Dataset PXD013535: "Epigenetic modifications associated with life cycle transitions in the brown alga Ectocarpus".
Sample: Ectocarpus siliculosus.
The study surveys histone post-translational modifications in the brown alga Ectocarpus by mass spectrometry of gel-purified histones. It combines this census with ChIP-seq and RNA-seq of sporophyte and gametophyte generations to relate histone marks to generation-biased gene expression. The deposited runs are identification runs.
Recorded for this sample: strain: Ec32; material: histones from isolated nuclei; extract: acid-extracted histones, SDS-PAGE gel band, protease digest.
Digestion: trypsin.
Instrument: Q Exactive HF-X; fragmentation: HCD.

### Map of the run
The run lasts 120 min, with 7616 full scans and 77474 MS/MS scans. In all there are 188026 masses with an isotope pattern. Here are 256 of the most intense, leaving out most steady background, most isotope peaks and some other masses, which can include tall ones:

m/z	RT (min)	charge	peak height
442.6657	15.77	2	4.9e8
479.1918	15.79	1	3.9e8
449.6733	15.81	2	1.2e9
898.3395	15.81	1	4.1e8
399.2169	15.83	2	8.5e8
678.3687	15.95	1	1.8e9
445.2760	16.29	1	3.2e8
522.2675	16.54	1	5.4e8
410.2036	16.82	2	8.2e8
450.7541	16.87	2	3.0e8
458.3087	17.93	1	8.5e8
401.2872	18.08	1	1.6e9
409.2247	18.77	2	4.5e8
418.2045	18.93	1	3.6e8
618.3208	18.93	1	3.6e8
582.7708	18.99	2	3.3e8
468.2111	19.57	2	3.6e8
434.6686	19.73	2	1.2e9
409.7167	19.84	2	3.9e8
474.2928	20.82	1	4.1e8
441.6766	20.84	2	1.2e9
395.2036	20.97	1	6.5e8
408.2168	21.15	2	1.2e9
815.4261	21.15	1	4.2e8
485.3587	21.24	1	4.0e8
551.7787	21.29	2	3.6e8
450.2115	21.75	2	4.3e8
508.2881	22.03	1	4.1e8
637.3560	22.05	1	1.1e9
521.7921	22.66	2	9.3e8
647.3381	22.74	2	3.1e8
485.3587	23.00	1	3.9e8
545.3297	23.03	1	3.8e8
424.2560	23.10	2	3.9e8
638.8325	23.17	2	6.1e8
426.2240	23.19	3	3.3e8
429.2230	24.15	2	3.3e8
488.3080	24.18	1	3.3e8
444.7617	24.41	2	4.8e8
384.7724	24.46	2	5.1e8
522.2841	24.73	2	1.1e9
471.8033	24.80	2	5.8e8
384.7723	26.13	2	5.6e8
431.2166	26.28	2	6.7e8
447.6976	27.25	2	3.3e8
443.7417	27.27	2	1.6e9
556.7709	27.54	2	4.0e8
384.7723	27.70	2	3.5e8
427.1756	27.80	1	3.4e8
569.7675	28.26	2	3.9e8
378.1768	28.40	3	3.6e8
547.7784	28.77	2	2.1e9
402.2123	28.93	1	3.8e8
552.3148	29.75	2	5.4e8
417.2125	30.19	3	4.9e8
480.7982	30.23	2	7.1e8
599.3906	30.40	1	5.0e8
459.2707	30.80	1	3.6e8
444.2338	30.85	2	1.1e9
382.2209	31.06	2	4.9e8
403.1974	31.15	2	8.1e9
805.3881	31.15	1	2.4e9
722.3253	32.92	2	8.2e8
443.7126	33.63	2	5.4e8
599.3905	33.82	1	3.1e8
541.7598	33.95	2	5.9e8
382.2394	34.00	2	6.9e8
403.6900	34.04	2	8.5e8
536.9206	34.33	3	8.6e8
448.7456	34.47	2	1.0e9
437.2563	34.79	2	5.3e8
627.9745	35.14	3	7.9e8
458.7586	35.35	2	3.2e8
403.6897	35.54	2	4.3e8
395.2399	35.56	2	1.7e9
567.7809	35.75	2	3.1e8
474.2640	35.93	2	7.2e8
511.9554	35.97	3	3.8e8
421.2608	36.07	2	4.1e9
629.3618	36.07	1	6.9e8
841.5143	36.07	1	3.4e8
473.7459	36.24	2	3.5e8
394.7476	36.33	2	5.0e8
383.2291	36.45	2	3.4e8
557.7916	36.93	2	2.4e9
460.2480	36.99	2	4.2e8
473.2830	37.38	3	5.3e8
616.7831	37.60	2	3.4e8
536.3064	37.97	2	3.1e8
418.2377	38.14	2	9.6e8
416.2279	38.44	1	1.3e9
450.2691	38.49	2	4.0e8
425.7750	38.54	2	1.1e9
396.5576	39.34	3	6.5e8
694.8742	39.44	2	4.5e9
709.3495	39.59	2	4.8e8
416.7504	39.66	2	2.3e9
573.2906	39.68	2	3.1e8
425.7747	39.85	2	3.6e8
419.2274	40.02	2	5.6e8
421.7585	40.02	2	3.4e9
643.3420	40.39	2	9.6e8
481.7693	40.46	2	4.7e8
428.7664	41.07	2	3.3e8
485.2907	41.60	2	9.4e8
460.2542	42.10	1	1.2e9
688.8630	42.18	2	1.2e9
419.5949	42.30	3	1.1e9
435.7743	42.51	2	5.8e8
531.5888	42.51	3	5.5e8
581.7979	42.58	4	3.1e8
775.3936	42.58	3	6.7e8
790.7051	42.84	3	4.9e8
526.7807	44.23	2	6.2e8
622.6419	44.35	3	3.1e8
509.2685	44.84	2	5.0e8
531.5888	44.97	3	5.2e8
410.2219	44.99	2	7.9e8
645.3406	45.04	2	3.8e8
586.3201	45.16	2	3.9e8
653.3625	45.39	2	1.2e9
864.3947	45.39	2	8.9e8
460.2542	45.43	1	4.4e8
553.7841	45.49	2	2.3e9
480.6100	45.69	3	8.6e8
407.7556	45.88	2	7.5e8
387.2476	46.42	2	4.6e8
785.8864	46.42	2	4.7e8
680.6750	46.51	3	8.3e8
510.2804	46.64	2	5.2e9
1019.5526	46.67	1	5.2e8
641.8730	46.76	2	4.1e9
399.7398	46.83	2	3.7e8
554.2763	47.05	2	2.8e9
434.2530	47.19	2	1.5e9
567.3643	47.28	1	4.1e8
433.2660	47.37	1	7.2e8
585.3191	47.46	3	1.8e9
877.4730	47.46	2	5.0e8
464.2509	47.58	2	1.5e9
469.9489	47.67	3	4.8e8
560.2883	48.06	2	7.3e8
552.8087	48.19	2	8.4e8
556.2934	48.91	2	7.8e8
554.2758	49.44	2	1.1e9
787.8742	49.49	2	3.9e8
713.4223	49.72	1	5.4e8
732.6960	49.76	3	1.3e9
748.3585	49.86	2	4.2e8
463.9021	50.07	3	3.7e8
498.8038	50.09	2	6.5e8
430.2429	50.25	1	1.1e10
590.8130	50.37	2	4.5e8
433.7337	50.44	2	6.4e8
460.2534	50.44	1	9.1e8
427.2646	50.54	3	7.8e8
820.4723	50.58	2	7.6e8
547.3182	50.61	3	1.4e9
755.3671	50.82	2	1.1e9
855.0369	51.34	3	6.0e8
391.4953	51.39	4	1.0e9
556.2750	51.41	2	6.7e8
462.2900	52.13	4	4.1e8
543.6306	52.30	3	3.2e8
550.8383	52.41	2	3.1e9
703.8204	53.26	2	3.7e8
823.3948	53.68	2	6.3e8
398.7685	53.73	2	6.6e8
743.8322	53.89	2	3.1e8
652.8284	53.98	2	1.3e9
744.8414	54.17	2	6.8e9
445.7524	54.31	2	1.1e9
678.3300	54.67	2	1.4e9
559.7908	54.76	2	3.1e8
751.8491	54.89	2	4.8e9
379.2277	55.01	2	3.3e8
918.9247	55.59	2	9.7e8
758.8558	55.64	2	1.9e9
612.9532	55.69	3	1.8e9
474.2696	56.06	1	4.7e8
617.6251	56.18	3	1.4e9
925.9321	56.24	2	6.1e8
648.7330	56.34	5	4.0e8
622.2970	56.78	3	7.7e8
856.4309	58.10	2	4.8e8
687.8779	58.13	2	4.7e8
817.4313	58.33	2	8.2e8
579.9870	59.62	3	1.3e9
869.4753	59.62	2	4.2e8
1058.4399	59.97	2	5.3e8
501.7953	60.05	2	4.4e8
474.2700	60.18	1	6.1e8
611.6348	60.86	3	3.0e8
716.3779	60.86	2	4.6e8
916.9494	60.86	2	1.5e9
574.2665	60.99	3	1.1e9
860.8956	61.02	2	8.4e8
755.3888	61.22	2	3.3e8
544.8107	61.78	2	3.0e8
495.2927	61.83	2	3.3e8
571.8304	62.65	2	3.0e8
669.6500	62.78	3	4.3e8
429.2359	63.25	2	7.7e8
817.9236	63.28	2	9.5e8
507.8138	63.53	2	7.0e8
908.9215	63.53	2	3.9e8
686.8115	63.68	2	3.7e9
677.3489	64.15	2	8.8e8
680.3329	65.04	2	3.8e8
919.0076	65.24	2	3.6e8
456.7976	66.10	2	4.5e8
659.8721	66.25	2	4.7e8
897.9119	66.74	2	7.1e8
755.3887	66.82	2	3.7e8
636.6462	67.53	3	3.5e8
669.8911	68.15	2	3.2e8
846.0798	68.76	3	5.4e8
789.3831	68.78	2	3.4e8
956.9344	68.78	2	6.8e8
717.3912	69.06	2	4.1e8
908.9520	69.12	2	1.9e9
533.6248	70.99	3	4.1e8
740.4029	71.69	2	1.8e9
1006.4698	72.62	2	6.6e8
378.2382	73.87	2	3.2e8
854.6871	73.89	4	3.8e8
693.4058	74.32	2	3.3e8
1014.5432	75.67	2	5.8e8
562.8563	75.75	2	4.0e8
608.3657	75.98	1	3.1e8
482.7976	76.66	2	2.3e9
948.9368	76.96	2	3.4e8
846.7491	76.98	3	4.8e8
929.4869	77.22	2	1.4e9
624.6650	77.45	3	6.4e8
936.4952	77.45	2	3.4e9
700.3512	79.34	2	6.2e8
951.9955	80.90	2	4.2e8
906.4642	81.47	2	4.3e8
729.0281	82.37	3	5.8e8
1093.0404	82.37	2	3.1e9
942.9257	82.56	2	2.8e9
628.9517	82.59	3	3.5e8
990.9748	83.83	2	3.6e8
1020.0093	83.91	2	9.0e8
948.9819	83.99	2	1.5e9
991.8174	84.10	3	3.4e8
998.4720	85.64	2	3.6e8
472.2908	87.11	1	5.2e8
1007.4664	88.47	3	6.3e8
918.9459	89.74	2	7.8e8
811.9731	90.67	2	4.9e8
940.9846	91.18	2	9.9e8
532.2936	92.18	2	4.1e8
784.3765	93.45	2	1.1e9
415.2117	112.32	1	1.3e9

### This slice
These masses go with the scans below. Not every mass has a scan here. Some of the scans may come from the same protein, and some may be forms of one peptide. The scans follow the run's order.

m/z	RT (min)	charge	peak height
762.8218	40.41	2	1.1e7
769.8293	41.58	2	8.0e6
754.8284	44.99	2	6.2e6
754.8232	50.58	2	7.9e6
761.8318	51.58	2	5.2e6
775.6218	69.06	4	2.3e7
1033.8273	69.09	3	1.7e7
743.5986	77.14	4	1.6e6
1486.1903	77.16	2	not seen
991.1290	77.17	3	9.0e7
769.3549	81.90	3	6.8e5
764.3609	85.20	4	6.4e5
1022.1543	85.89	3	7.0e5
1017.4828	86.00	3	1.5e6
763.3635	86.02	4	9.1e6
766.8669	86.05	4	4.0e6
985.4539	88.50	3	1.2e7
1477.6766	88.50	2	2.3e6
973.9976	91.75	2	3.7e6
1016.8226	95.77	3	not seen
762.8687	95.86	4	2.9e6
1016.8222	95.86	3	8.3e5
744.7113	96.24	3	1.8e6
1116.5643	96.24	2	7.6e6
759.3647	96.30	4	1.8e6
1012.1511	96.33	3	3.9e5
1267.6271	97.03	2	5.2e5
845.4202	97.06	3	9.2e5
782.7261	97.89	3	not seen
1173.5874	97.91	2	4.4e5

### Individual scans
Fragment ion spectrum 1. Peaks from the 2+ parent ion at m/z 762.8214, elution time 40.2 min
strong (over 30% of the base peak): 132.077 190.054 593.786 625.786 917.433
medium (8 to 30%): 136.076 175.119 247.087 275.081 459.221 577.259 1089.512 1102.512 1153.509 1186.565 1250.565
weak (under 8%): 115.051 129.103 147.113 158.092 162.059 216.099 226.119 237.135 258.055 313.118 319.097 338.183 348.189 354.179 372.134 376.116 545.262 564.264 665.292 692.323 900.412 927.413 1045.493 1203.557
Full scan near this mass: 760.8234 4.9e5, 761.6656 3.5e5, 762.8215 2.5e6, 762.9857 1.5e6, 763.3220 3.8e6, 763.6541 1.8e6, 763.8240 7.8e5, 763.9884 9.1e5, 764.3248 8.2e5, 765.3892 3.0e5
Fragment ions: 175.119 = y1 +R, 338.183 = y2 +Y, 927.413 = y6, 1153.509 = y8 +PE, 577.259 = y8++, 1250.565 = y9 +P, 625.786 = y9++, 275.081 = b2 +NC(cam), 372.134 = b3 +P, 158.092 = y1-NH3, 1089.512 = y8-CH4SO, 545.262 = y8-CH4SO++, 1186.565 = y9-CH4SO, 593.786 = y9-CH4SO++, 258.055 = b2-NH3, 247.087 = a2, 136.076 = imm(Y)
First choice: NC(cam)PPEQM(ox)QWYR 99%

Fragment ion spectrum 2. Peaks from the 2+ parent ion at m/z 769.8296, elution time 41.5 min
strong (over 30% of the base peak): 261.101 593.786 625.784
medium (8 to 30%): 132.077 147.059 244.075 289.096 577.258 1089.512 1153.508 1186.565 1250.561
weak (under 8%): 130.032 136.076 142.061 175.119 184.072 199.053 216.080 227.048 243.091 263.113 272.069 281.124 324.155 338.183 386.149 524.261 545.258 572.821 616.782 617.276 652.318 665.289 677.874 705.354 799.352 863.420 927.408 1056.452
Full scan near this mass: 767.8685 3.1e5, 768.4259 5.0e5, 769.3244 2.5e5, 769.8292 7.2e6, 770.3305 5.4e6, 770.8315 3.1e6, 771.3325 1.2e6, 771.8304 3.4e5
Compared with scan 1, the neutral mass is about 14.02 Da heavier. The peaks in common include that scan's y1, y2, y6, y8, y8++, y9 and y9++. Shifted by that mass: scan 1's b2 to 289.096, b3 to 386.149.
Fragment ions: 175.119 = y1 +R, 338.183 = y2 +Y, 524.261 = y3 +W, 652.318 = y4 +Q, 799.352 = y5 +M(ox), 927.408 = y6 +Q, 1056.452 = y7 +E, 1153.508 = y8 +P, 577.258 = y8++, 1250.561 = y9 +P, 625.784 = y9++, 289.096 = b2 +NC(pam), 386.149 = b3 +P, 863.420 = y6-CH4SO, 1089.512 = y8-CH4SO, 545.258 = y8-CH4SO++, 1186.565 = y9-CH4SO, 593.786 = y9-CH4SO++, 616.782 = y9-H2O++, 617.276 = y9-NH3++, 272.069 = b2-NH3, 261.101 = a2, 324.155 = PPE internal, 136.076 = imm(Y)
First choice: NC(pam)PPEQM(ox)QWYR 75%

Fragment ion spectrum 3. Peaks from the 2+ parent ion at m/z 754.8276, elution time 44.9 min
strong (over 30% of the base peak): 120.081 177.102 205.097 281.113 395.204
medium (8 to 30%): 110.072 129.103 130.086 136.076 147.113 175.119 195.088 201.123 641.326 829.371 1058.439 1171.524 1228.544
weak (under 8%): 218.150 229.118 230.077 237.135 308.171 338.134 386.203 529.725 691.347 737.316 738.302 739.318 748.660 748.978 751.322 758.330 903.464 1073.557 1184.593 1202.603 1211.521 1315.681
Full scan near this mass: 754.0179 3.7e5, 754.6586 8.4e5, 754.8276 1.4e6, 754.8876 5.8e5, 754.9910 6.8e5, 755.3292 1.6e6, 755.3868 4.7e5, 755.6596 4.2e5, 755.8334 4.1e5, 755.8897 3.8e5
Fragment ions: 281.113 = y2 +FD, 338.134 = y3 +G, 751.322 = y8, 386.203 = b3 +KQE, 758.330 = b6 +ENE, 829.371 = b7 +A, 1058.439 = b10 +GGD, 529.725 = b10++, 1171.524 = b11 +L, 1228.544 = b12 +G, 1211.521 = b12-NH3, 177.102 = GF-CO internal, 201.123 = DL-CO internal, 205.097 = GF internal, 229.118 = DL internal, 230.077 = GGD internal, 120.081 = imm(F)
First choice: KQEENEAGGDLGFD 90%

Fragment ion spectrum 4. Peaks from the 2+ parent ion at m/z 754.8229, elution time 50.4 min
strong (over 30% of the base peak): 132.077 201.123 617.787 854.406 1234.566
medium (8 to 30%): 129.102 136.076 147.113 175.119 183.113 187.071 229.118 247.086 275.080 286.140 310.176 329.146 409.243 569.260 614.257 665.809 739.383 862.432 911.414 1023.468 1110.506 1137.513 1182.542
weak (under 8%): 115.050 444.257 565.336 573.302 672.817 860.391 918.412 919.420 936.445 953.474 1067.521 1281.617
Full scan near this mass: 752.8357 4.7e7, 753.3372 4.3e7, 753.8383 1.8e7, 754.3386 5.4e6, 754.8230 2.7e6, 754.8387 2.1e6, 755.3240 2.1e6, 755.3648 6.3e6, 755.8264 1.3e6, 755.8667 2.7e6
Relative to scan 1, this peptide measures about 16.00 Da lighter. Recurring here: that scan's b2 and y1. Moved by the same mass, divided by the ion's charge: that scan's y6 to 911.414, y8 to 1137.513, y8++ to 569.260, y9 to 1234.566, y9++ to 617.787.
Fragment ions: 175.119 = y1 +R, 911.414 = y6, 1137.513 = y8 +PE, 569.260 = y8++, 1234.566 = y9 +P, 617.787 = y9++, 275.080 = b2 +NC(cam), 247.086 = a2, 614.257 = PEQMQ internal, 136.076 = imm(Y)
First choice: NC(cam)PPEQMQWYR 90%

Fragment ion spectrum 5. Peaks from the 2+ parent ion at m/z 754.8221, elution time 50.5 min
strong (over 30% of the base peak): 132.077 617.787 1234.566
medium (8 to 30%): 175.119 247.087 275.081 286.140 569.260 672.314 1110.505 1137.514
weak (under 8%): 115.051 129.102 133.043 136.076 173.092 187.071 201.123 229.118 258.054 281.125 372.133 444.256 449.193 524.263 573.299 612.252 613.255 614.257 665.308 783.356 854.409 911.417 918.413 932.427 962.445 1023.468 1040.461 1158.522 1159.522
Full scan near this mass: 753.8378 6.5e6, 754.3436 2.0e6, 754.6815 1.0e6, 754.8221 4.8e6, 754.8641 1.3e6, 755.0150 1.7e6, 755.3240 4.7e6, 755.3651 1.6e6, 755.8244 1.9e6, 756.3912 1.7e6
The same precursor as scan 4 and at about the same time. The peaks in common include scan 4's b2, y1, y6, y8, y8++, y9 and y9++.
Fragment ions: 175.119 = y1 +R, 524.263 = y3 +WY, 783.356 = y5 +MQ, 911.417 = y6 +Q, 1040.461 = y7 +E, 1137.514 = y8 +P, 569.260 = y8++, 1234.566 = y9 +P, 617.787 = y9++, 275.081 = b2 +NC(cam), 372.133 = b3 +P, 258.054 = b2-NH3, 247.087 = a2, 614.257 = PEQMQ internal, 133.043 = imm(C(cam)), 136.076 = imm(Y)
First choice: NC(cam)PPEQMQWYR 99%

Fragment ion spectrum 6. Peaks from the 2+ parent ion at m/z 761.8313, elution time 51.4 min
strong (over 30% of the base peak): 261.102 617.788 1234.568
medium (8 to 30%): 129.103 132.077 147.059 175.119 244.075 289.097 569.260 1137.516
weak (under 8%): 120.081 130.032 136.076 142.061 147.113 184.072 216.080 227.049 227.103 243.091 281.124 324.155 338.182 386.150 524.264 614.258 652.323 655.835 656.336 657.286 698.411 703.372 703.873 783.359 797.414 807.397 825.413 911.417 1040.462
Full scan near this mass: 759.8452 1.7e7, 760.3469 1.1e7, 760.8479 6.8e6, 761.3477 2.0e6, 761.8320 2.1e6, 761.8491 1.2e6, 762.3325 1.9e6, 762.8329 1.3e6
Compared with scan 4, this peptide measures about 14.02 Da heavier. Recurring here: scan 4's y1, y6, y8, y8++, y9 and y9++. Shifted by that mass: scan 4's b2 to 289.097.
Fragment ions: 175.119 = y1 +R, 338.182 = y2 +Y, 524.264 = y3 +W, 652.323 = y4 +Q, 783.359 = y5 +M, 911.417 = y6 +Q, 1040.462 = y7 +E, 1137.516 = y8 +P, 569.260 = y8++, 1234.568 = y9 +P, 617.788 = y9++, 289.097 = b2 +NC(pam), 386.150 = b3 +P, 261.102 = a2, 227.103 = PE internal, 324.155 = PPE internal, 614.258 = PEQMQ internal, 136.076 = imm(Y)
First choice: NC(pam)PPEQMQWYR 75%

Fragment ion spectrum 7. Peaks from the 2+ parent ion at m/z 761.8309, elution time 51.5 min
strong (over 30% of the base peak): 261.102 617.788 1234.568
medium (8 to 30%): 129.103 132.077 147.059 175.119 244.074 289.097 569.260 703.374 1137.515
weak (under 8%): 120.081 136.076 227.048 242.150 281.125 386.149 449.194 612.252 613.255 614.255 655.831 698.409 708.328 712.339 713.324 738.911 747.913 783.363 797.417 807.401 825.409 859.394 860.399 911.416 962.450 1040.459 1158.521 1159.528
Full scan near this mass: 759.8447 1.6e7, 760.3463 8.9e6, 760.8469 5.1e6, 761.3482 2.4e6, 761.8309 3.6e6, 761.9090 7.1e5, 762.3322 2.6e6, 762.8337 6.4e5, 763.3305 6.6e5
Relative to scan 4, the neutral mass is about 14.02 Da heavier. Shared peaks include that scan's y1, y6, y8, y8++, y9 and y9++. Moved by the same mass: scan 4's b2 to 289.097.
Fragment ions: 175.119 = y1 +R, 783.363 = y5, 911.416 = y6 +Q, 1040.459 = y7 +E, 1137.515 = y8 +P, 569.260 = y8++, 1234.568 = y9 +P, 617.788 = y9++, 289.097 = b2 +NC(pam), 386.149 = b3 +P, 612.252 = b5 +PE, 261.102 = a2, 136.076 = imm(Y)
First choice: NC(pam)PPEQMQWYR 75%

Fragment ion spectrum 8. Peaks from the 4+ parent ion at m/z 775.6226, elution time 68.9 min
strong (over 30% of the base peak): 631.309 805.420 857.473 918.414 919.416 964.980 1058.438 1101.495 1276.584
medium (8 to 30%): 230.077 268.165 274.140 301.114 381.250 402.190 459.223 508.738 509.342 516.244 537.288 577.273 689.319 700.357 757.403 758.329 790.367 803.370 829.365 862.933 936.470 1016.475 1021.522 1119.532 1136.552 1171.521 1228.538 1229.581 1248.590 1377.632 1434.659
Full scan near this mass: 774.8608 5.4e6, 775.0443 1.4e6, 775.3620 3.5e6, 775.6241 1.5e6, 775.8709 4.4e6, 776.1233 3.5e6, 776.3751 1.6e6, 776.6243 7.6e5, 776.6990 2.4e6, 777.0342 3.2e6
Relative to scan 3, the neutral mass is about 1590.82 Da heavier. Recurring here: scan 3's b6, b7, b10, b11 and b12.
Fragment ions: 577.273 = y4, 803.370 = y6 +PE, 402.190 = y6++, 1101.495 = y9 +PSN, 1229.581 = y10 +K, 700.357 = y12++ +GL, 805.420 = y14++ +PL, 537.288 = y14+++, 862.933 = y15++ +D, 936.470 = y16++ +F, 964.980 = y17++ +G, 1021.522 = y18++ +L, 758.329 = b6, 829.365 = b7 +A, 1058.438 = b10 +GGD, 1171.521 = b11 +L, 1228.538 = b12 +G, 230.077 = GGD internal, 268.165 = PLG internal, 301.114 = AGGD internal, 381.250 = PLGL internal, 509.342 = PLGLK internal
First choice: KQEENEAGGDLGFDPLGLKPSNPESWER 90%

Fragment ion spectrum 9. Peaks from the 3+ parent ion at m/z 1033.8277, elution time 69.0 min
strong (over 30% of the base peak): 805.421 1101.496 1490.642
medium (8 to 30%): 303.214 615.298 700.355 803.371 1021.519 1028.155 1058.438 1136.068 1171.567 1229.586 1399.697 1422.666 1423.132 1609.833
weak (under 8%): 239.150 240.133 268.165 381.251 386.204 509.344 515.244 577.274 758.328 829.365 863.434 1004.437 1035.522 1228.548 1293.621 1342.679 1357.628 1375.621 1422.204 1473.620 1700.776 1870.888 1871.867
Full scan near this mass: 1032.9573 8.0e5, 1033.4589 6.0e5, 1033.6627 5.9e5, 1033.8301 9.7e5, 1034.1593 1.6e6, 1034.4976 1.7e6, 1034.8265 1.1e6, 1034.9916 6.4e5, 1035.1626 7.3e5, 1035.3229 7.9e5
Same neutral mass as scan 8, in a different charge state and at about the same time. Shared peaks include scan 8's b12, y4, y6, y9, y10, y12++, y14++ and y18++.
Fragment ions: 577.274 = y4, 803.371 = y6 +PE, 1004.437 = y8 +SN, 1101.496 = y9 +P, 1229.586 = y10 +K, 615.298 = y10++, 1342.679 = y11 +L, 1399.697 = y12 +G, 700.355 = y12++, 1609.833 = y14 +PL, 805.421 = y14++, 1021.519 = y18++, 1136.068 = y21++ +GGD, 1171.567 = y22++ +A, 1357.628 = y25++ +ENE, 386.204 = b3 +KQE, 515.244 = b4 +E, 758.328 = b6 +NE, 829.365 = b7 +A, 1058.438 = b10 +GGD, 1228.548 = b12 +LG, 1375.621 = b13 +F, 1490.642 = b14 +D, 1700.776 = b16 +PL, 1870.888 = b18 +GL, 239.150 = b2-H2O, 240.133 = b2-NH3, 1473.620 = b14-NH3, 1028.155 = precursor-NH3+++, 268.165 = PLG internal, 381.251 = PLGL internal, 509.344 = PLGLK internal
First choice: KQEENEAGGDLGFDPLGLKPSNPESWER 99%

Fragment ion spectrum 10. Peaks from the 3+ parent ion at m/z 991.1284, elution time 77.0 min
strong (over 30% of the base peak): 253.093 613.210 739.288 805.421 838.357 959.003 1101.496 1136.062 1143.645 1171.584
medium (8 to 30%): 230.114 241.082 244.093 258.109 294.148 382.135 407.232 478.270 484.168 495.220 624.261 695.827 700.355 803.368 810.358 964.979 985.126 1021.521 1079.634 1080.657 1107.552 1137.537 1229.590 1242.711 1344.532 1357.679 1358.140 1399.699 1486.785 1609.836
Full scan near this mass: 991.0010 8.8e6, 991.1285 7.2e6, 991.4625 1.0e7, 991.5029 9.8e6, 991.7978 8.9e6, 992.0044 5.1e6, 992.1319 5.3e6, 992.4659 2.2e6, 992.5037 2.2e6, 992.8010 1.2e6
Relative to scan 9, the neutral mass is about 128.10 Da lighter. Shared peaks include scan 9's y10, y12, y12++, y14, y14++, y18++, y21++ and y22++. Moved by the same mass: scan 9's b3 to 258.109 (b2 here).
Fragment ions: 803.368 = y6, 1101.496 = y9 +PSN, 1229.590 = y10 +K, 1399.699 = y12 +GL, 700.355 = y12++, 1609.836 = y14 +PL, 805.421 = y14++, 964.979 = y17++ +GFD, 1021.521 = y18++ +L, 1107.552 = y20++ +GD, 1136.062 = y21++ +G, 1171.584 = y22++ +A, 258.109 = b2 +QE, 241.082 = b2-NH3, 484.168 = b4-NH3, 613.210 = b5-NH3, 1344.532 = b13-H2O, 230.114 = a2, 985.126 = precursor-H2O+++, 244.093 = EN internal
First choice: QEENEAGGDLGFDPLGLKPSNPESWER 90%
Another precursor seems to contribute: HDEIEDVPNLEVLALM(ox)K (2+), giving 253.093 = b2, 294.148 = y2, 382.135 = b3, 407.232 = y3, 478.270 = y4, 495.220 = b4, 624.261 = b5, 739.288 = b6, 838.357 = b7, 1143.645 = y10, 1242.711 = y11, 1486.785 = y13

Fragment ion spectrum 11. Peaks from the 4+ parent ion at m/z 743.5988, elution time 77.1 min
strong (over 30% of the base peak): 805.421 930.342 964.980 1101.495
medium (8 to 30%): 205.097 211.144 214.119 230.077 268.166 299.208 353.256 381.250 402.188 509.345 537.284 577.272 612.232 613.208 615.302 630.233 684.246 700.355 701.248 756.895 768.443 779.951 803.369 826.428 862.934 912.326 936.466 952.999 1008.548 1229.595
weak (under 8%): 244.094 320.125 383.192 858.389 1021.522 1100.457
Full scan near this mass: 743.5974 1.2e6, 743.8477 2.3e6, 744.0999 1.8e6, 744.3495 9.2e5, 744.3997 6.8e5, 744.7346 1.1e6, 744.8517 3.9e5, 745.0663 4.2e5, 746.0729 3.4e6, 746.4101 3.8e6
Same neutral mass as scan 10, in a different charge state and at about the same time. Shared peaks include scan 10's y6, y9, y10, y12++, y14++, y17++ and y18++.
Fragment ions: 577.272 = y4, 803.369 = y6 +PE, 402.188 = y6++, 1101.495 = y9 +PSN, 1229.595 = y10 +K, 615.302 = y10++, 700.355 = y12++ +GL, 756.895 = y13++ +L, 805.421 = y14++ +P, 537.284 = y14+++, 862.934 = y15++ +D, 936.466 = y16++ +F, 964.980 = y17++ +G, 1021.522 = y18++ +L, 630.233 = b5, 930.342 = b9, 1100.457 = b11 +LG, 612.232 = b5-H2O, 613.208 = b5-NH3, 684.246 = b6-NH3, 912.326 = b9-H2O, 205.097 = GF internal, 211.144 = PL internal, 230.077 = GGD internal, 244.094 = EN internal, 268.166 = PLG internal, 299.208 = GLK internal, 320.125 = GFD internal, 381.250 = PLGL internal, 383.192 = DPLG internal, 509.345 = PLGLK internal
First choice: QEENEAGGDLGFDPLGLKPSNPESWER 90%

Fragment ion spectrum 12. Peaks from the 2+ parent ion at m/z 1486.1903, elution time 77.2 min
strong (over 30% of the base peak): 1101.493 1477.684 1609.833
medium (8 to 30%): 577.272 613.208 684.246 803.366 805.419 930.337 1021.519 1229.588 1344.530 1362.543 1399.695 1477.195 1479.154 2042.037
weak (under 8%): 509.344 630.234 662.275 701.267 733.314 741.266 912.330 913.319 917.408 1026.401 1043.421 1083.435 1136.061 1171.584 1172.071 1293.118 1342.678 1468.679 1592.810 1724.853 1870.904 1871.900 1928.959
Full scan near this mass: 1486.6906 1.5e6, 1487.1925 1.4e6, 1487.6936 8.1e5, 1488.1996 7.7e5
The same neutral mass as scan 11, in a different charge state and at about the same time. The peaks in common include scan 11's b5, b9, y4, y6, y9, y10, y14++ and y18++.
Fragment ions: 577.272 = y4, 803.366 = y6 +PE, 917.408 = y7 +N, 1101.493 = y9 +PS, 1229.588 = y10 +K, 1342.678 = y11 +L, 1399.695 = y12 +G, 1609.833 = y14 +PL, 805.419 = y14++, 1724.853 = y15 +D, 1871.900 = y16 +F, 1928.959 = y17 +G, 2042.037 = y18 +L, 1021.519 = y18++, 1136.061 = y21++ +GGD, 1171.584 = y22++ +A, 1293.118 = y24++ +NE, 630.234 = b5, 701.267 = b6 +A, 930.337 = b9 +GGD, 1043.421 = b10 +L, 1362.543 = b13 +GFD, 1870.904 = b18, 1592.810 = y14-NH3, 613.208 = b5-NH3, 684.246 = b6-NH3, 741.266 = b7-NH3, 912.330 = b9-H2O, 913.319 = b9-NH3, 1026.401 = b10-NH3, 1083.435 = b11-NH3, 1344.530 = b13-H2O, 1477.195 = precursor-H2O++, 1477.684 = precursor-NH3++, 509.344 = PLGLK internal
First choice: QEENEAGGDLGFDPLGLKPSNPESWER 99%

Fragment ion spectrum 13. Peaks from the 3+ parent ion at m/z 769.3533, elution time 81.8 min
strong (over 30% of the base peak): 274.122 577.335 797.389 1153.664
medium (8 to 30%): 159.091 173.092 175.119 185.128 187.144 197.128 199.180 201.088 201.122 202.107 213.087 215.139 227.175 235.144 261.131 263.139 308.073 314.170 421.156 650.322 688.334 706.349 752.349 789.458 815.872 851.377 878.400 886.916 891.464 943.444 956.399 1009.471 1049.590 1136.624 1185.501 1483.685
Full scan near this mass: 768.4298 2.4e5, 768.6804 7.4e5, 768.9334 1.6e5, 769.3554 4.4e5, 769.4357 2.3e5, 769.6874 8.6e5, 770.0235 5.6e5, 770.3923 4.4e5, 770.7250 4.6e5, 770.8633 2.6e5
Fragment ions: 956.399 = y7, 1185.501 = y9 +TQ, 1483.685 = y12 +GQI, 815.872 = y13++ +F, 851.377 = y14++ +A, 886.916 = y15++ +A, 943.444 = y16++ +L, 274.122 = b2 +IC(cam), 421.156 = b3 +M(ox), 878.400 = y15-NH3++, 159.091 = imm(W)
First choice: IC(cam)M(ox)LAAFGQITQHFTHWND 90%

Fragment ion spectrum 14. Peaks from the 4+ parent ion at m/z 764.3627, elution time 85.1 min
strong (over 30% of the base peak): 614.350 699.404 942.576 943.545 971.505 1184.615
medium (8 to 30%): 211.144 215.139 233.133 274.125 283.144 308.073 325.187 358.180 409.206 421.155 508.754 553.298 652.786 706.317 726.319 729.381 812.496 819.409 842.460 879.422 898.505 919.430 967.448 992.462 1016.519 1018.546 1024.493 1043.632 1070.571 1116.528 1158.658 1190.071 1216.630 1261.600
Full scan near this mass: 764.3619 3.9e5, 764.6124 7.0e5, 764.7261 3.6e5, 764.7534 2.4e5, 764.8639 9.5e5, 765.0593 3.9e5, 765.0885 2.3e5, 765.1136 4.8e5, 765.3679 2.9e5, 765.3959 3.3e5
Fragment ions: 409.206 = y3 +FDK, 992.462 = y9, 967.448 = y16++, 1116.528 = y19++ +GQI, 1190.071 = y20++ +F, 274.125 = b2 +IC(cam), 421.155 = b3 +M(ox)
First choice: IC(cam)M(ox)LAAFGQITQHFTHW(kyn)NDPSGIFDK 35%

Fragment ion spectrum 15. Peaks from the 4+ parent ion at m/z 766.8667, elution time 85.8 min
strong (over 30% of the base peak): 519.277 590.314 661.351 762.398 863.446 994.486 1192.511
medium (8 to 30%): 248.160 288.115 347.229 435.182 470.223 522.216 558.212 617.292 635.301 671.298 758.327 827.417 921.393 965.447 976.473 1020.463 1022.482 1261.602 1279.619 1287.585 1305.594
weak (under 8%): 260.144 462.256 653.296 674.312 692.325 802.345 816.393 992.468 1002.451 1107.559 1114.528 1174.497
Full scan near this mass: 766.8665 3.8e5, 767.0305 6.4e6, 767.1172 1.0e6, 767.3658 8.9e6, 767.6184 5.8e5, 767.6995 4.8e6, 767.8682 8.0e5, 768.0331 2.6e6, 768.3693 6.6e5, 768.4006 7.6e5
Fragment ions: 992.468 = y9, 965.447 = y16++, 1114.528 = y19++ +GQI, 1022.482 = b9, 816.393 = b14-NH3++, 260.144 = a2, 994.486 = a9
First choice: IC(pam)M(ox)LAAFGQITQHFTHWNDPSGIFDK 40%

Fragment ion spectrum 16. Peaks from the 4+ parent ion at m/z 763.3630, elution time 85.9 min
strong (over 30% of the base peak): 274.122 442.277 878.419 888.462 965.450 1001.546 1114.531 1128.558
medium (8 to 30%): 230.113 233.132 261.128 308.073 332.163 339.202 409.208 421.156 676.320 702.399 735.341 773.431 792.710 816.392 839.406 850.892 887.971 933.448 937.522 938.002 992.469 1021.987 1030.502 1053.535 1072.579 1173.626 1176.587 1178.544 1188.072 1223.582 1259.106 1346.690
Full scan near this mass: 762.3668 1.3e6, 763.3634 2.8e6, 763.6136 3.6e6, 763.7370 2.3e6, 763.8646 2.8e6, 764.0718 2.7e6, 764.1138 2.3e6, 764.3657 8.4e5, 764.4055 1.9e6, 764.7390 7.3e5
Compared with scan 13, this peptide measures about 744.38 Da heavier. The peaks in common include that scan's b2 and b3. Moved by the same mass, divided by the ion's charge: that scan's y13++ to 1188.072 (y20++ here), y14++ to 1223.582 (y21++ here), y15++ to 1259.106 (y22++ here).
Fragment ions: 409.208 = y3 +FDK, 878.419 = y8, 992.469 = y9 +N, 1178.544 = y10 +W, 850.892 = y14++, 965.450 = y16++ +TQ, 1021.987 = y17++ +I, 1114.531 = y19++ +GQ, 1188.072 = y20++ +F, 1223.582 = y21++ +A, 1259.106 = y22++ +A, 274.122 = b2 +IC(cam), 421.156 = b3 +M(ox), 676.320 = b6 +LAA, 332.163 = M(ox)LA internal
First choice: IC(cam)M(ox)LAAFGQITQHFTHWNDPSGIFDK 99%

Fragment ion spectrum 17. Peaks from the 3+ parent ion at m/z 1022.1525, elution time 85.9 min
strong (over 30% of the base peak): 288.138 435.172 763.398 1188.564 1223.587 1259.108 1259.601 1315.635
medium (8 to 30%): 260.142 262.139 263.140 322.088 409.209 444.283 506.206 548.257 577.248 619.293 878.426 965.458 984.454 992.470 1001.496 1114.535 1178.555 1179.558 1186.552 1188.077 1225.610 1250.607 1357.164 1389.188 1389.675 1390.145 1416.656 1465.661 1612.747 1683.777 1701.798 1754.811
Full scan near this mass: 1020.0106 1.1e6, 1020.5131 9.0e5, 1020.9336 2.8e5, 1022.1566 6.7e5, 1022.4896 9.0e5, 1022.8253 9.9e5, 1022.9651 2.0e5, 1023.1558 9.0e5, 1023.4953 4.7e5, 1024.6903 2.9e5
Relative to scan 16, the neutral mass is about 14.01 Da heavier. Shared peaks include that scan's y8, y9, y10, y16++, y19++, y20++, y21++ and y22++. Moved by the same mass: that scan's b2 to 288.138, b3 to 435.172.
Fragment ions: 262.139 = y2 +DK, 409.209 = y3 +F, 763.398 = y7, 878.426 = y8 +D, 992.470 = y9 +N, 1178.555 = y10 +W, 1416.656 = y12 +TH, 965.458 = y16++, 1114.535 = y19++ +GQI, 1188.077 = y20++ +F, 1223.587 = y21++ +A, 1259.108 = y22++ +A, 1315.635 = y23++ +L, 984.454 = y25+++ +C(pam)M(ox), 288.138 = b2 +IC(pam), 435.172 = b3 +M(ox), 548.257 = b4 +L, 619.293 = b5 +A, 1683.777 = y14-NH3, 1179.558 = y20-NH3++, 1250.607 = y22-NH3++, 260.142 = a2, 322.088 = C(pam)M(ox) internal, 1259.601 = y22++ isotope
First choice: IC(pam)M(ox)LAAFGQITQHFTHWNDPSGIFDK 75%

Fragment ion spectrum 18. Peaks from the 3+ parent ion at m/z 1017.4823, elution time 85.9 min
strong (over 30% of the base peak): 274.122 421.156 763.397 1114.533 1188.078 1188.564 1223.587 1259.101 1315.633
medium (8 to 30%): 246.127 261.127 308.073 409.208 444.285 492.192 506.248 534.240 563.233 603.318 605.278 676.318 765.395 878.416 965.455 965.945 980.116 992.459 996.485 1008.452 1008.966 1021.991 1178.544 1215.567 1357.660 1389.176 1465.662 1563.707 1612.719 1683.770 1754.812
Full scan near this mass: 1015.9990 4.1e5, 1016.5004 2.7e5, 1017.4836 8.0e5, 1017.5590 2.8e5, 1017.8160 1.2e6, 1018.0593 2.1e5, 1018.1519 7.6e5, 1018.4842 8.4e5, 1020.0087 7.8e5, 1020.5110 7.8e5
Same neutral mass as scan 16, at another charge and at about the same time. The peaks in common include that scan's y9, y10, y16++, y17++, y19++, y20++, y21++ and y22++.
Fragment ions: 409.208 = y3 +FDK, 763.397 = y7, 878.416 = y8 +D, 992.459 = y9 +N, 1178.544 = y10 +W, 1315.633 = y11 +H, 1563.707 = y13 +FT, 965.455 = y16++ +TQH, 1021.991 = y17++ +I, 1114.533 = y19++ +GQ, 1188.078 = y20++ +F, 1223.587 = y21++ +A, 1259.101 = y22++ +A, 1389.176 = y24++ +M(ox)L, 274.122 = b2 +IC(cam), 421.156 = b3 +M(ox), 534.240 = b4 +L, 605.278 = b5 +A, 676.318 = b6 +A, 1008.452 = b9 +FGQ, 1683.770 = y14-NH3, 246.127 = a2, 506.248 = a4, 261.127 = M(ox)L internal, 308.073 = C(cam)M(ox) internal, 492.192 = C(cam)M(ox)LA internal
First choice: IC(cam)M(ox)LAAFGQITQHFTHWNDPSGIFDK 99%

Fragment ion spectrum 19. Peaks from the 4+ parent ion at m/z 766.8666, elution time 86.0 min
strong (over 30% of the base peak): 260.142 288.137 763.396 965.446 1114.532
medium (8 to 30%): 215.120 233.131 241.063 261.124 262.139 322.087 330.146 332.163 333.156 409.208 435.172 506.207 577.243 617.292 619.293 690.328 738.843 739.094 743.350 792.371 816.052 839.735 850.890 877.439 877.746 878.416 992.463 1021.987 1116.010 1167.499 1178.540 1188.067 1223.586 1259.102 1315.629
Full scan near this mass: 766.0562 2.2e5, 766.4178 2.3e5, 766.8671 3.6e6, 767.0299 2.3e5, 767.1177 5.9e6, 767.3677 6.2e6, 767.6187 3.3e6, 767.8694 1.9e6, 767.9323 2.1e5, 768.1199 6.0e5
Compared with scan 18, the neutral mass is about 14.01 Da heavier. Recurring here: that scan's y9, y10, y16++, y17++, y19++, y20++, y21++ and y22++. Moved by the same mass: that scan's b2 to 288.137, b3 to 435.172, b5 to 619.293, b6 to 690.328.
Fragment ions: 262.139 = y2 +DK, 409.208 = y3 +F, 763.396 = y7, 878.416 = y8 +D, 992.463 = y9 +N, 1178.540 = y10 +W, 850.890 = y14++, 965.446 = y16++ +TQ, 1021.987 = y17++ +I, 1114.532 = y19++ +GQ, 743.350 = y19+++, 1188.067 = y20++ +F, 792.371 = y20+++, 1223.586 = y21++ +A, 816.052 = y21+++, 1259.102 = y22++ +A, 839.735 = y22+++, 877.439 = y23+++ +L, 288.137 = b2 +IC(pam), 435.172 = b3 +M(ox), 619.293 = b5 +LA, 690.328 = b6 +A, 260.142 = a2, 233.131 = M(ox)L-CO internal, 261.124 = M(ox)L internal, 322.087 = C(pam)M(ox) internal, 332.163 = M(ox)LA internal, 333.156 = FGQ internal, 506.207 = C(pam)M(ox)LA internal, 617.292 = PSGIFD internal
First choice: IC(pam)M(ox)LAAFGQITQHFTHWNDPSGIFDK 75%

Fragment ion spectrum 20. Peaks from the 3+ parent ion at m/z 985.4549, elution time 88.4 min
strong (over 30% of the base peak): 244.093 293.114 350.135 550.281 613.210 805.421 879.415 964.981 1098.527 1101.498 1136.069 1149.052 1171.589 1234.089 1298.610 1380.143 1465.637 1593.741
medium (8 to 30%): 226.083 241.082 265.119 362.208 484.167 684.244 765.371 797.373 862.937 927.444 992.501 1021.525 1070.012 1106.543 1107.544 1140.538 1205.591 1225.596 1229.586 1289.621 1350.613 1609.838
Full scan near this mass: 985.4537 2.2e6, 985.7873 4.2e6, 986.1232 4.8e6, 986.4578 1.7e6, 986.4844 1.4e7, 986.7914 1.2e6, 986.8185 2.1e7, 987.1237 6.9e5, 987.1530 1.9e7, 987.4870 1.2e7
Compared with scan 10, this peptide measures about 17.02 Da lighter. Shared peaks include scan 10's y10, y14, y14++, y17++, y18++, y20++, y21++ and y22++. Shifted by that mass: scan 10's b2 to 241.082.
Fragment ions: 1101.498 = y9, 1229.586 = y10 +K, 1609.838 = y14, 805.421 = y14++, 862.937 = y15++ +D, 964.981 = y17++ +GF, 1021.525 = y18++ +L, 1107.544 = y20++ +GD, 1136.069 = y21++ +G, 1171.589 = y22++ +A, 241.082 = b2 +(pyro)-QE, 484.167 = b4 +EN, 613.210 = b5 +E, 684.244 = b6 +A, 927.444 = b18++, 1098.527 = y20-H2O++
First choice: (pyro)-QEENEAGGDLGFDPLGLKPSNPESWER 90%

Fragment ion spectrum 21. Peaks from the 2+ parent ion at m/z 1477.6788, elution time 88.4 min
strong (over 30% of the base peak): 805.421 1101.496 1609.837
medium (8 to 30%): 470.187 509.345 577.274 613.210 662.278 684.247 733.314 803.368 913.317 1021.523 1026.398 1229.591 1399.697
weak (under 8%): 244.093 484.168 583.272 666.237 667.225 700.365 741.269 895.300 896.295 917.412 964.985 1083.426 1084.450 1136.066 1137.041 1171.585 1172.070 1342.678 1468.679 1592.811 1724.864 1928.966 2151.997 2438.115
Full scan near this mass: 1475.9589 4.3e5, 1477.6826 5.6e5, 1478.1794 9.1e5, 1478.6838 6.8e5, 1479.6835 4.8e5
Same neutral mass as scan 20, in a different charge state and at about the same time. Shared peaks include that scan's y9, y10, y14, y14++, y17++, y18++, y21++ and y22++.
Fragment ions: 577.274 = y4, 803.368 = y6 +PE, 917.412 = y7 +N, 1101.496 = y9 +PS, 1229.591 = y10 +K, 1342.678 = y11 +L, 1399.697 = y12 +G, 1609.837 = y14 +PL, 805.421 = y14++, 1724.864 = y15 +D, 1928.966 = y17 +GF, 964.985 = y17++, 1021.523 = y18++ +L, 1136.066 = y21++ +GGD, 1171.585 = y22++ +A, 484.168 = b4, 613.210 = b5 +E, 684.247 = b6 +A, 741.269 = b7 +G, 913.317 = b9 +GD, 1026.398 = b10 +L, 1083.426 = b11 +G, 2151.997 = b21, 1592.811 = y14-NH3, 666.237 = b6-H2O, 667.225 = b6-NH3, 895.300 = b9-H2O, 896.295 = b9-NH3, 1468.679 = precursor-H2O++, 244.093 = EN internal, 509.345 = PLGLK internal
First choice: (pyro)-QEENEAGGDLGFDPLGLKPSNPESWER 99%

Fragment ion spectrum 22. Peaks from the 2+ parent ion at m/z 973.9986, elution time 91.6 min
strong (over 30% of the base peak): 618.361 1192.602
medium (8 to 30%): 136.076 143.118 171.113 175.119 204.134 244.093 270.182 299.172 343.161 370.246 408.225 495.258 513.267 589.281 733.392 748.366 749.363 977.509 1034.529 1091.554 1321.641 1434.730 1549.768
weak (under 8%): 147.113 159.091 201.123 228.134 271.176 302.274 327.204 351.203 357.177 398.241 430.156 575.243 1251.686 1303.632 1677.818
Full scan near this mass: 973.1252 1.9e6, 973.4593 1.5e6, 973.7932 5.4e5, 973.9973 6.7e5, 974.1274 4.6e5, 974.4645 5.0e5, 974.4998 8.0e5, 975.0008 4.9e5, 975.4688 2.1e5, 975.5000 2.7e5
Fragment ions: 147.113 = y1 +K, 204.134 = y2 +G, 351.203 = y3 +F, 408.225 = y4 +G, 618.361 = y6 +PL, 733.392 = y7 +D, 977.509 = y9 +PF, 1034.529 = y10 +G, 1091.554 = y11 +G, 1192.602 = y12 +T, 1321.641 = y13 +E, 1434.730 = y14 +I, 1549.768 = y15 +D, 1677.818 = y17 +GA, 171.113 = b2 +GL, 270.182 = b3 +V, 327.204 = b4 +G, 398.241 = b5 +A, 513.267 = b6 +D, 1303.632 = y13-H2O, 495.258 = b6-H2O, 143.118 = a2, 370.246 = a5, 228.134 = VGA internal, 244.093 = GAD internal, 343.161 = VGAD internal, 357.177 = GADI internal
First choice: GLVGADIETGGPFDPLGFGK 99%

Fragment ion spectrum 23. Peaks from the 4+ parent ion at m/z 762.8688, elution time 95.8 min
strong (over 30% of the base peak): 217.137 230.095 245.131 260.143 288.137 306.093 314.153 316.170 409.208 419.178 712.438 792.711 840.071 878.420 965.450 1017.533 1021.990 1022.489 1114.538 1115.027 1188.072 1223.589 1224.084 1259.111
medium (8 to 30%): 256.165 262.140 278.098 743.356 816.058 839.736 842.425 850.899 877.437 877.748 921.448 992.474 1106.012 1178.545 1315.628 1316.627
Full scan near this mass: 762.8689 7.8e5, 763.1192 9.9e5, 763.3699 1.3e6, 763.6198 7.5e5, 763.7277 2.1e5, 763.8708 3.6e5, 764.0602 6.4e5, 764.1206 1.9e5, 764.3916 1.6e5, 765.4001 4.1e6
Against scan 16, the neutral mass is about 1.98 Da lighter. Shared peaks include that scan's y10, y14++, y16++, y17++, y19++, y20++, y21++ and y22++. Shifted by that mass: scan 16's b3 to 419.178.
Fragment ions: 262.140 = y2 +DK, 409.208 = y3 +F, 992.474 = y9, 1178.545 = y10 +W, 1315.628 = y11 +H, 850.899 = y14++ +HFT, 965.450 = y16++ +TQ, 1021.990 = y17++ +I, 1114.538 = y19++ +GQ, 1188.072 = y20++ +F, 1223.589 = y21++ +A, 816.058 = y21+++, 1259.111 = y22++ +A, 839.736 = y22+++, 877.437 = y23+++ +L, 288.137 = b2 +IC(pam), 419.178 = b3 +M, 878.420 = b8, 743.356 = b13++, 1106.012 = y19-NH3++, 260.143 = a2, 217.137 = ML-CO internal, 245.131 = ML internal, 256.165 = LAA internal, 278.098 = C(pam)M-CO internal, 306.093 = C(pam)M internal, 316.170 = MLA internal, 840.071 = y22+++ isotope, 1022.489 = y17++ isotope, 1224.084 = y21++ isotope, 1316.627 = y11 isotope
First choice: IC(pam)MLAAFGQITQHFTHWNDPSGIFDK 75%

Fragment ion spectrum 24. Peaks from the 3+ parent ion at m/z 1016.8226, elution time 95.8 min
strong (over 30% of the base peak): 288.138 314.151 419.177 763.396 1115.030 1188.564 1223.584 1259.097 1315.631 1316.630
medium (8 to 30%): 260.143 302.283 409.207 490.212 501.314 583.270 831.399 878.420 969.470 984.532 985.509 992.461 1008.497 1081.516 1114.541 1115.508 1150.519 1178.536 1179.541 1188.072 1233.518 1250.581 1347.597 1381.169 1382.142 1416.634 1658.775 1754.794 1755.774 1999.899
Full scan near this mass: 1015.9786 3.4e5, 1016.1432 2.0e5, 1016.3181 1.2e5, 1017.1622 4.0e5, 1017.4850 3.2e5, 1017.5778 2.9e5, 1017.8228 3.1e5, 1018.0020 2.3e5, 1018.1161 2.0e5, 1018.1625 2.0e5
Against scan 16, this peptide measures about 1.98 Da lighter. The peaks in common include that scan's y3, y9, y10, y19++, y20++, y21++ and y22++. Moved by the same mass: that scan's b3 to 419.177.
Fragment ions: 409.207 = y3 +FDK, 763.396 = y7, 992.461 = y9 +ND, 1178.536 = y10 +W, 1315.631 = y11 +H, 1416.634 = y12 +T, 1114.541 = y19++, 1188.072 = y20++ +F, 1223.584 = y21++ +A, 1259.097 = y22++ +A, 1381.169 = y24++ +ML, 288.138 = b2 +IC(pam), 419.177 = b3 +M, 878.420 = b8, 1179.541 = y20-NH3++, 1250.581 = y22-NH3++, 260.143 = a2, 490.212 = C(pam)MLA internal, 1188.564 = y20++ isotope, 1316.630 = y11 isotope
First choice: IC(pam)MLAAFGQITQHFTHWNDPSGIFDK 75%

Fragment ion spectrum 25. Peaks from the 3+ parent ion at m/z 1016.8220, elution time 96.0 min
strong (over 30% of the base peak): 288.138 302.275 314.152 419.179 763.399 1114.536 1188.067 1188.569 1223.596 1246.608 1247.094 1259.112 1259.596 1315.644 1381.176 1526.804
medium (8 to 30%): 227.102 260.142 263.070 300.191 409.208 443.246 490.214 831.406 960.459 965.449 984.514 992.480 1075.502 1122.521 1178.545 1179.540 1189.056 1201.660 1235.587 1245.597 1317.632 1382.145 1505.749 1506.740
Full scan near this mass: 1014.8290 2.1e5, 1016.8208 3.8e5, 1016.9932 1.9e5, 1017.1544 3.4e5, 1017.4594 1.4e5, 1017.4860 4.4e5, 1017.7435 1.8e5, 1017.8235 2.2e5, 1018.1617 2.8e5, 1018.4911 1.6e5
Fragment ions: 409.208 = y3 +FDK, 763.399 = y7, 992.480 = y9 +ND, 1178.545 = y10 +W, 965.449 = y16++, 1114.536 = y19++ +GQI, 1188.067 = y20++ +F, 1223.596 = y21++ +A, 1259.112 = y22++ +A, 1315.644 = y23++ +L, 1381.176 = y24++ +M, 288.138 = b2 +IC(pam), 419.179 = b3 +M, 1235.587 = b21++, 1179.540 = y20-NH3++, 260.142 = a2, 490.214 = C(pam)MLA internal, 1188.569 = y20++ isotope
First choice: IC(pam)MLAAFGQITQHFTHWNDPSGIFDK 40%

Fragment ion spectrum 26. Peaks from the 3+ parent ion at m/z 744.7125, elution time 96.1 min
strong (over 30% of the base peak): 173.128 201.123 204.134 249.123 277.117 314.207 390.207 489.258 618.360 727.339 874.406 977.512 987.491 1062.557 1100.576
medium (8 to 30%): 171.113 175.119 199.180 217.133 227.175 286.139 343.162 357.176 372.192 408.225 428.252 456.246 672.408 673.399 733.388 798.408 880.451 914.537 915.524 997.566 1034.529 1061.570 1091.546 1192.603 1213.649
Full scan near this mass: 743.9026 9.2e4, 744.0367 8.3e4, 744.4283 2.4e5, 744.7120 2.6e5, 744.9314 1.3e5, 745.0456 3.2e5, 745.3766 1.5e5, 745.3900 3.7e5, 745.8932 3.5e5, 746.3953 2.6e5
Relative to scan 22, the neutral mass is about 285.13 Da heavier. The peaks in common include scan 22's y2, y4, y6, y7, y9, y10, y11 and y12. Shifted by that mass: that scan's b2 to 456.246 (b5 here).
Fragment ions: 204.134 = y2 +GK, 408.225 = y4 +GF, 618.360 = y6 +PL, 733.388 = y7 +D, 880.451 = y8 +F, 977.512 = y9 +P, 489.258 = y9++, 1034.529 = y10 +G, 1091.546 = y11 +G, 1192.603 = y12 +T, 171.113 = b2 +AV, 286.139 = b3 +D, 343.162 = b4 +G, 456.246 = b5 +L, 428.252 = a5, 357.176 = GADI internal
First choice: AVDGLVGADIETGGPFDPLGFGK 99%

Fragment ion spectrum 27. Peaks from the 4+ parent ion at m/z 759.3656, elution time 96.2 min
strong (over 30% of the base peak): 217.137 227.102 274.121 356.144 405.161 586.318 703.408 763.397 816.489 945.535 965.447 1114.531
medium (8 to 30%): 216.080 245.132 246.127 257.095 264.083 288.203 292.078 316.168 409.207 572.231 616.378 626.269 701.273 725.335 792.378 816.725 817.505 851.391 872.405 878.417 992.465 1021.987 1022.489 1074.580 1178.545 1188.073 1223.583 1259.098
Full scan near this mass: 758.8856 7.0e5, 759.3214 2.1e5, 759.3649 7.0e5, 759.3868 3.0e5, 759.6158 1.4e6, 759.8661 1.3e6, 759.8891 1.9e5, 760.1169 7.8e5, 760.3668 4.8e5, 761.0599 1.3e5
Relative to scan 16, this peptide measures about 15.99 Da lighter. The peaks in common include scan 16's b2, y3, y8, y10, y16++, y19++, y21++ and y22++. Shifted by that mass: scan 16's b3 to 405.161.
Fragment ions: 409.207 = y3 +FDK, 763.397 = y7, 878.417 = y8 +D, 1178.545 = y10 +WN, 965.447 = y16++, 1114.531 = y19++ +GQI, 792.378 = y20+++ +F, 1223.583 = y21++ +A, 1259.098 = y22++ +A, 274.121 = b2 +IC(cam), 405.161 = b3 +M, 992.465 = b9, 1021.987 = b17++, 246.127 = a2, 217.137 = ML-CO internal, 245.132 = ML internal, 264.083 = C(cam)M-CO internal, 292.078 = C(cam)M internal, 316.168 = MLA internal, 1022.489 = b17++ isotope
First choice: IC(cam)MLAAFGQITQHFTHWNDPSGIFDK 99%

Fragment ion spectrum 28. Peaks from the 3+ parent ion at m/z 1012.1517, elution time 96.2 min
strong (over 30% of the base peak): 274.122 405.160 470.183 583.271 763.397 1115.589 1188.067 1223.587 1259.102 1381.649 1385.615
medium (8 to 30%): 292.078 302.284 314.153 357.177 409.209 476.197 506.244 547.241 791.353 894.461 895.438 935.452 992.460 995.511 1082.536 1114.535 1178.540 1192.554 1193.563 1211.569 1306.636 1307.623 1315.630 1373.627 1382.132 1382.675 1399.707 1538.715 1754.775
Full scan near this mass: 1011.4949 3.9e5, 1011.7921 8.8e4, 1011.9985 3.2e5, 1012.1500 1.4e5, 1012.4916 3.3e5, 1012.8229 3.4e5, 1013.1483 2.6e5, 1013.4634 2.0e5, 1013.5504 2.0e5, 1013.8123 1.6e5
Same neutral mass as scan 27, in a different charge state and at about the same time. Shared peaks include that scan's b3, b9, y3, y7, y10, y19++, y21++ and y22++.
Fragment ions: 409.209 = y3 +FDK, 763.397 = y7, 1178.540 = y10 +WND, 1315.630 = y11 +H, 1114.535 = y19++, 1188.067 = y20++ +F, 1223.587 = y21++ +A, 1259.102 = y22++ +A, 274.122 = b2 +IC(cam), 405.160 = b3 +M, 992.460 = b9, 1306.636 = y23-H2O++, 292.078 = C(cam)M internal, 476.197 = C(cam)MLA internal
First choice: IC(cam)MLAAFGQITQHFTHWNDPSGIFDK 90%

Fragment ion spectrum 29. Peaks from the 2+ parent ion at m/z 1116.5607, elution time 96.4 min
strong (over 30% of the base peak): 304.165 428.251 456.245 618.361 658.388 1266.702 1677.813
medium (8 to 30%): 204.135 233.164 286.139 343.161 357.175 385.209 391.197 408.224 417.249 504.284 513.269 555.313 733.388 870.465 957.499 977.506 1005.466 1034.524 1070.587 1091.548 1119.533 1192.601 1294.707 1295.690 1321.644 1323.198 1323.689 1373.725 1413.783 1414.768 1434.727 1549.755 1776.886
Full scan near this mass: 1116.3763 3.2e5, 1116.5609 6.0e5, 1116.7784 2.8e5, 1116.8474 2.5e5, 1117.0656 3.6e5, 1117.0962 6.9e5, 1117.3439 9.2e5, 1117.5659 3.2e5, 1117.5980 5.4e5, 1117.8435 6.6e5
The same neutral mass as scan 26, at another charge and at about the same time. Shared peaks include scan 26's y2, y4, y6, y7, y9, y10, y11 and y12.
Fragment ions: 204.135 = y2 +GK, 408.224 = y4 +GF, 618.361 = y6 +PL, 733.388 = y7 +D, 977.506 = y9 +PF, 1034.524 = y10 +G, 1091.548 = y11 +G, 1192.601 = y12 +T, 1321.644 = y13 +E, 1434.727 = y14 +I, 1549.755 = y15 +D, 1677.813 = y17 +GA, 1776.886 = y18 +V, 286.139 = b3 +AVD, 343.161 = b4 +G, 456.245 = b5 +L, 555.313 = b6 +V, 391.197 = y4-NH3, 504.284 = y5-NH3, 428.251 = a5, 357.175 = GADI internal, 385.209 = VDGL internal
First choice: AVDGLVGADIETGGPFDPLGFGK 99%

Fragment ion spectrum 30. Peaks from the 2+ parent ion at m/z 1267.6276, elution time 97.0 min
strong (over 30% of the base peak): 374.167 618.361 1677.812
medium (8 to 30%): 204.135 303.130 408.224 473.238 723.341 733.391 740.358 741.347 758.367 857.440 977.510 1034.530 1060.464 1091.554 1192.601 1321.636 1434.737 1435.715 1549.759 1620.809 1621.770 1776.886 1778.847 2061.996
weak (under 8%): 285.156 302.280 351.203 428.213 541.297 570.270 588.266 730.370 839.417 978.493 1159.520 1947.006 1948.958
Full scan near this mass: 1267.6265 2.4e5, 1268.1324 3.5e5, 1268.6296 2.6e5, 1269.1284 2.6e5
Relative to scan 26, the neutral mass is about 302.12 Da heavier. The peaks in common include that scan's y2, y4, y6, y7, y9, y10, y11 and y12. Moved by the same mass: scan 26's b2 to 473.238 (b5 here), b3 to 588.266 (b6 here), b5 to 758.367 (b8 here).
Fragment ions: 204.135 = y2 +GK, 351.203 = y3 +F, 408.224 = y4 +G, 618.361 = y6 +PL, 733.391 = y7 +D, 977.510 = y9 +PF, 1034.530 = y10 +G, 1091.554 = y11 +G, 1192.601 = y12 +T, 1321.636 = y13 +E, 1434.737 = y14 +I, 1549.759 = y15 +D, 1620.809 = y16 +A, 1677.812 = y17 +G, 839.417 = y17++, 1776.886 = y18 +V, 1947.006 = y20 +GL, 2061.996 = y21 +D, 303.130 = b3 +STN, 374.167 = b4 +A, 473.238 = b5 +V, 588.266 = b6 +D, 758.367 = b8 +GL, 857.440 = b9 +V, 740.358 = b8-H2O, 741.347 = b8-NH3, 730.370 = a8, 285.156 = NAV internal
First choice: STNAVDGLVGADIETGGPFDPLGFGK 99%

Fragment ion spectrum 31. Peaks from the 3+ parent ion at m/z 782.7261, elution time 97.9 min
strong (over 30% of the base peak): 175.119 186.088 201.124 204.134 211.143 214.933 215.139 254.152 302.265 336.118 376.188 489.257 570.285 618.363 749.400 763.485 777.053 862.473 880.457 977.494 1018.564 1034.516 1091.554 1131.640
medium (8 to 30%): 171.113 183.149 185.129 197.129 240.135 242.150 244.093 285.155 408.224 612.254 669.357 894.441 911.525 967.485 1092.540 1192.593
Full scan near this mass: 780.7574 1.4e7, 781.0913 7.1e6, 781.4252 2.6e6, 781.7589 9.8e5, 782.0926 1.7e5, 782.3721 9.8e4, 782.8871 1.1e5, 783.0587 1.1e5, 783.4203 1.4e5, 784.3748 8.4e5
Relative to scan 26, this peptide measures about 114.04 Da heavier. Shared peaks include scan 26's y4, y6, y8, y9, y9++, y10, y11 and y12. Shifted by that mass: that scan's b2 to 285.155 (b3 here), b5 to 570.285 (b6 here).
Fragment ions: 204.134 = y2 +GK, 408.224 = y4 +GF, 618.363 = y6 +PL, 880.457 = y8 +FD, 977.494 = y9 +P, 489.257 = y9++, 1034.516 = y10 +G, 1091.554 = y11 +G, 1192.593 = y12 +T, 186.088 = b2 +NA, 285.155 = b3 +V, 570.285 = b6 +DGL, 669.357 = b7 +V, 894.441 = b10-H2O, 777.053 = precursor-NH3+++, 244.093 = GAD internal
First choice: NAVDGLVGADIETGGPFDPLGFGK 99%

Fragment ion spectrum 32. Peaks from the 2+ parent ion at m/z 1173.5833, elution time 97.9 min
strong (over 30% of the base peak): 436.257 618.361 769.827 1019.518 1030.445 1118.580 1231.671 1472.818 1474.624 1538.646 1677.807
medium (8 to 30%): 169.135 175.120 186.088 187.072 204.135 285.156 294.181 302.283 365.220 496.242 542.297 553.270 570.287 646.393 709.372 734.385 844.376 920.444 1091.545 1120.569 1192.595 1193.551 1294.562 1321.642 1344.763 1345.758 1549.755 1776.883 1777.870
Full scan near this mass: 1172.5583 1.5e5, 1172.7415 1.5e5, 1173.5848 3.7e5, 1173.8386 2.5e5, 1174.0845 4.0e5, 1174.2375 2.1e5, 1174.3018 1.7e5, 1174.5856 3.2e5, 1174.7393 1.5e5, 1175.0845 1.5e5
Same neutral mass as scan 31, in a different charge state and at about the same time. The peaks in common include scan 31's b2, b3, b6, y2, y6, y11 and y12.
Fragment ions: 204.135 = y2 +GK, 618.361 = y6, 1091.545 = y11, 1192.595 = y12 +T, 1321.642 = y13 +E, 1549.755 = y15 +DI, 1677.807 = y17 +GA, 1776.883 = y18 +V, 186.088 = b2 +NA, 285.156 = b3 +V, 570.287 = b6 +DGL, 553.270 = b6-NH3, 542.297 = a6
First choice: NAVDGLVGADIETGGPFDPLGFGK 90%

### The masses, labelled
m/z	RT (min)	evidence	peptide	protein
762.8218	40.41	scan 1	NC(cam)PPEQM(ox)QWYR	LHCP5
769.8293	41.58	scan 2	NC(pam)PPEQM(ox)QWYR (uncertain)	LHCP5, if the peptide is right
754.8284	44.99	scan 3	KQEENEAGGDLGFD	LHCP5
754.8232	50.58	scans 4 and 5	NC(cam)PPEQMQWYR	LHCP5
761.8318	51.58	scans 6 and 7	NC(pam)PPEQMQWYR (uncertain)	LHCP5, if the peptide is right
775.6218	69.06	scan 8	KQEENEAGGDLGFDPLGLKPSNPESWER	LHCP5
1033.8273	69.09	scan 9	KQEENEAGGDLGFDPLGLKPSNPESWER	LHCP5
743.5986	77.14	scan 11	QEENEAGGDLGFDPLGLKPSNPESWER	LHCP5
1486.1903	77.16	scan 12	QEENEAGGDLGFDPLGLKPSNPESWER	LHCP5
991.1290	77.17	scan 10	QEENEAGGDLGFDPLGLKPSNPESWER	LHCP5
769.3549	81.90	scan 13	IC(cam)M(ox)LAAFGQITQHFTHWND	LHCP5
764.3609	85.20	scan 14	IC(cam)M(ox)LAAFGQITQHFTHW(kyn)NDPSGIFDK (only a guess)	LHCP5, if the peptide is right
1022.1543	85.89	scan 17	IC(pam)M(ox)LAAFGQITQHFTHWNDPSGIFDK (uncertain)	LHCP5, if the peptide is right
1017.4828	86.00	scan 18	IC(cam)M(ox)LAAFGQITQHFTHWNDPSGIFDK	LHCP5
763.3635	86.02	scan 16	IC(cam)M(ox)LAAFGQITQHFTHWNDPSGIFDK	LHCP5
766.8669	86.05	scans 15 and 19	IC(pam)M(ox)LAAFGQITQHFTHWNDPSGIFDK (uncertain)	LHCP5, if the peptide is right
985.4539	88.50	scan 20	(pyro)-QEENEAGGDLGFDPLGLKPSNPESWER	LHCP5
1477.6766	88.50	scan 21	(pyro)-QEENEAGGDLGFDPLGLKPSNPESWER	LHCP5
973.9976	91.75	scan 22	GLVGADIETGGPFDPLGFGK	LHCP5
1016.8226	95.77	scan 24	IC(pam)MLAAFGQITQHFTHWNDPSGIFDK (uncertain)	LHCP5, if the peptide is right
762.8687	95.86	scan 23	IC(pam)MLAAFGQITQHFTHWNDPSGIFDK (uncertain)	LHCP5, if the peptide is right
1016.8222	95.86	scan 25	IC(pam)MLAAFGQITQHFTHWNDPSGIFDK (only a guess)	LHCP5, if the peptide is right
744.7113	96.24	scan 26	AVDGLVGADIETGGPFDPLGFGK	LHCP5
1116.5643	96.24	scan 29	AVDGLVGADIETGGPFDPLGFGK	LHCP5
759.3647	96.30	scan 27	IC(cam)MLAAFGQITQHFTHWNDPSGIFDK	LHCP5
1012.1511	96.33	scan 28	IC(cam)MLAAFGQITQHFTHWNDPSGIFDK	LHCP5
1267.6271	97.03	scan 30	STNAVDGLVGADIETGGPFDPLGFGK	LHCP5
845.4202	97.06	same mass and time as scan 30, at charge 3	STNAVDGLVGADIETGGPFDPLGFGK	LHCP5
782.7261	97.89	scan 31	NAVDGLVGADIETGGPFDPLGFGK	LHCP5
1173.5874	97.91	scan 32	NAVDGLVGADIETGGPFDPLGFGK	LHCP5

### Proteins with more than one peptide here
- Scans 1, 3, 4, 5, 8, 9, 10, 11, 12, 13, 16, 18, 20, 21, 22, 26, 27, 28, 29, 30, 31 and 32: 10 peptides of Light harvesting complex protein (LHCP5, D8LDI3). These scans cover residues 57-93, 102-127 and 163-190 of its 231 residues. Scans 2, 6, 7, 14, 15, 17, 19, 23, 24 and 25 may belong here too.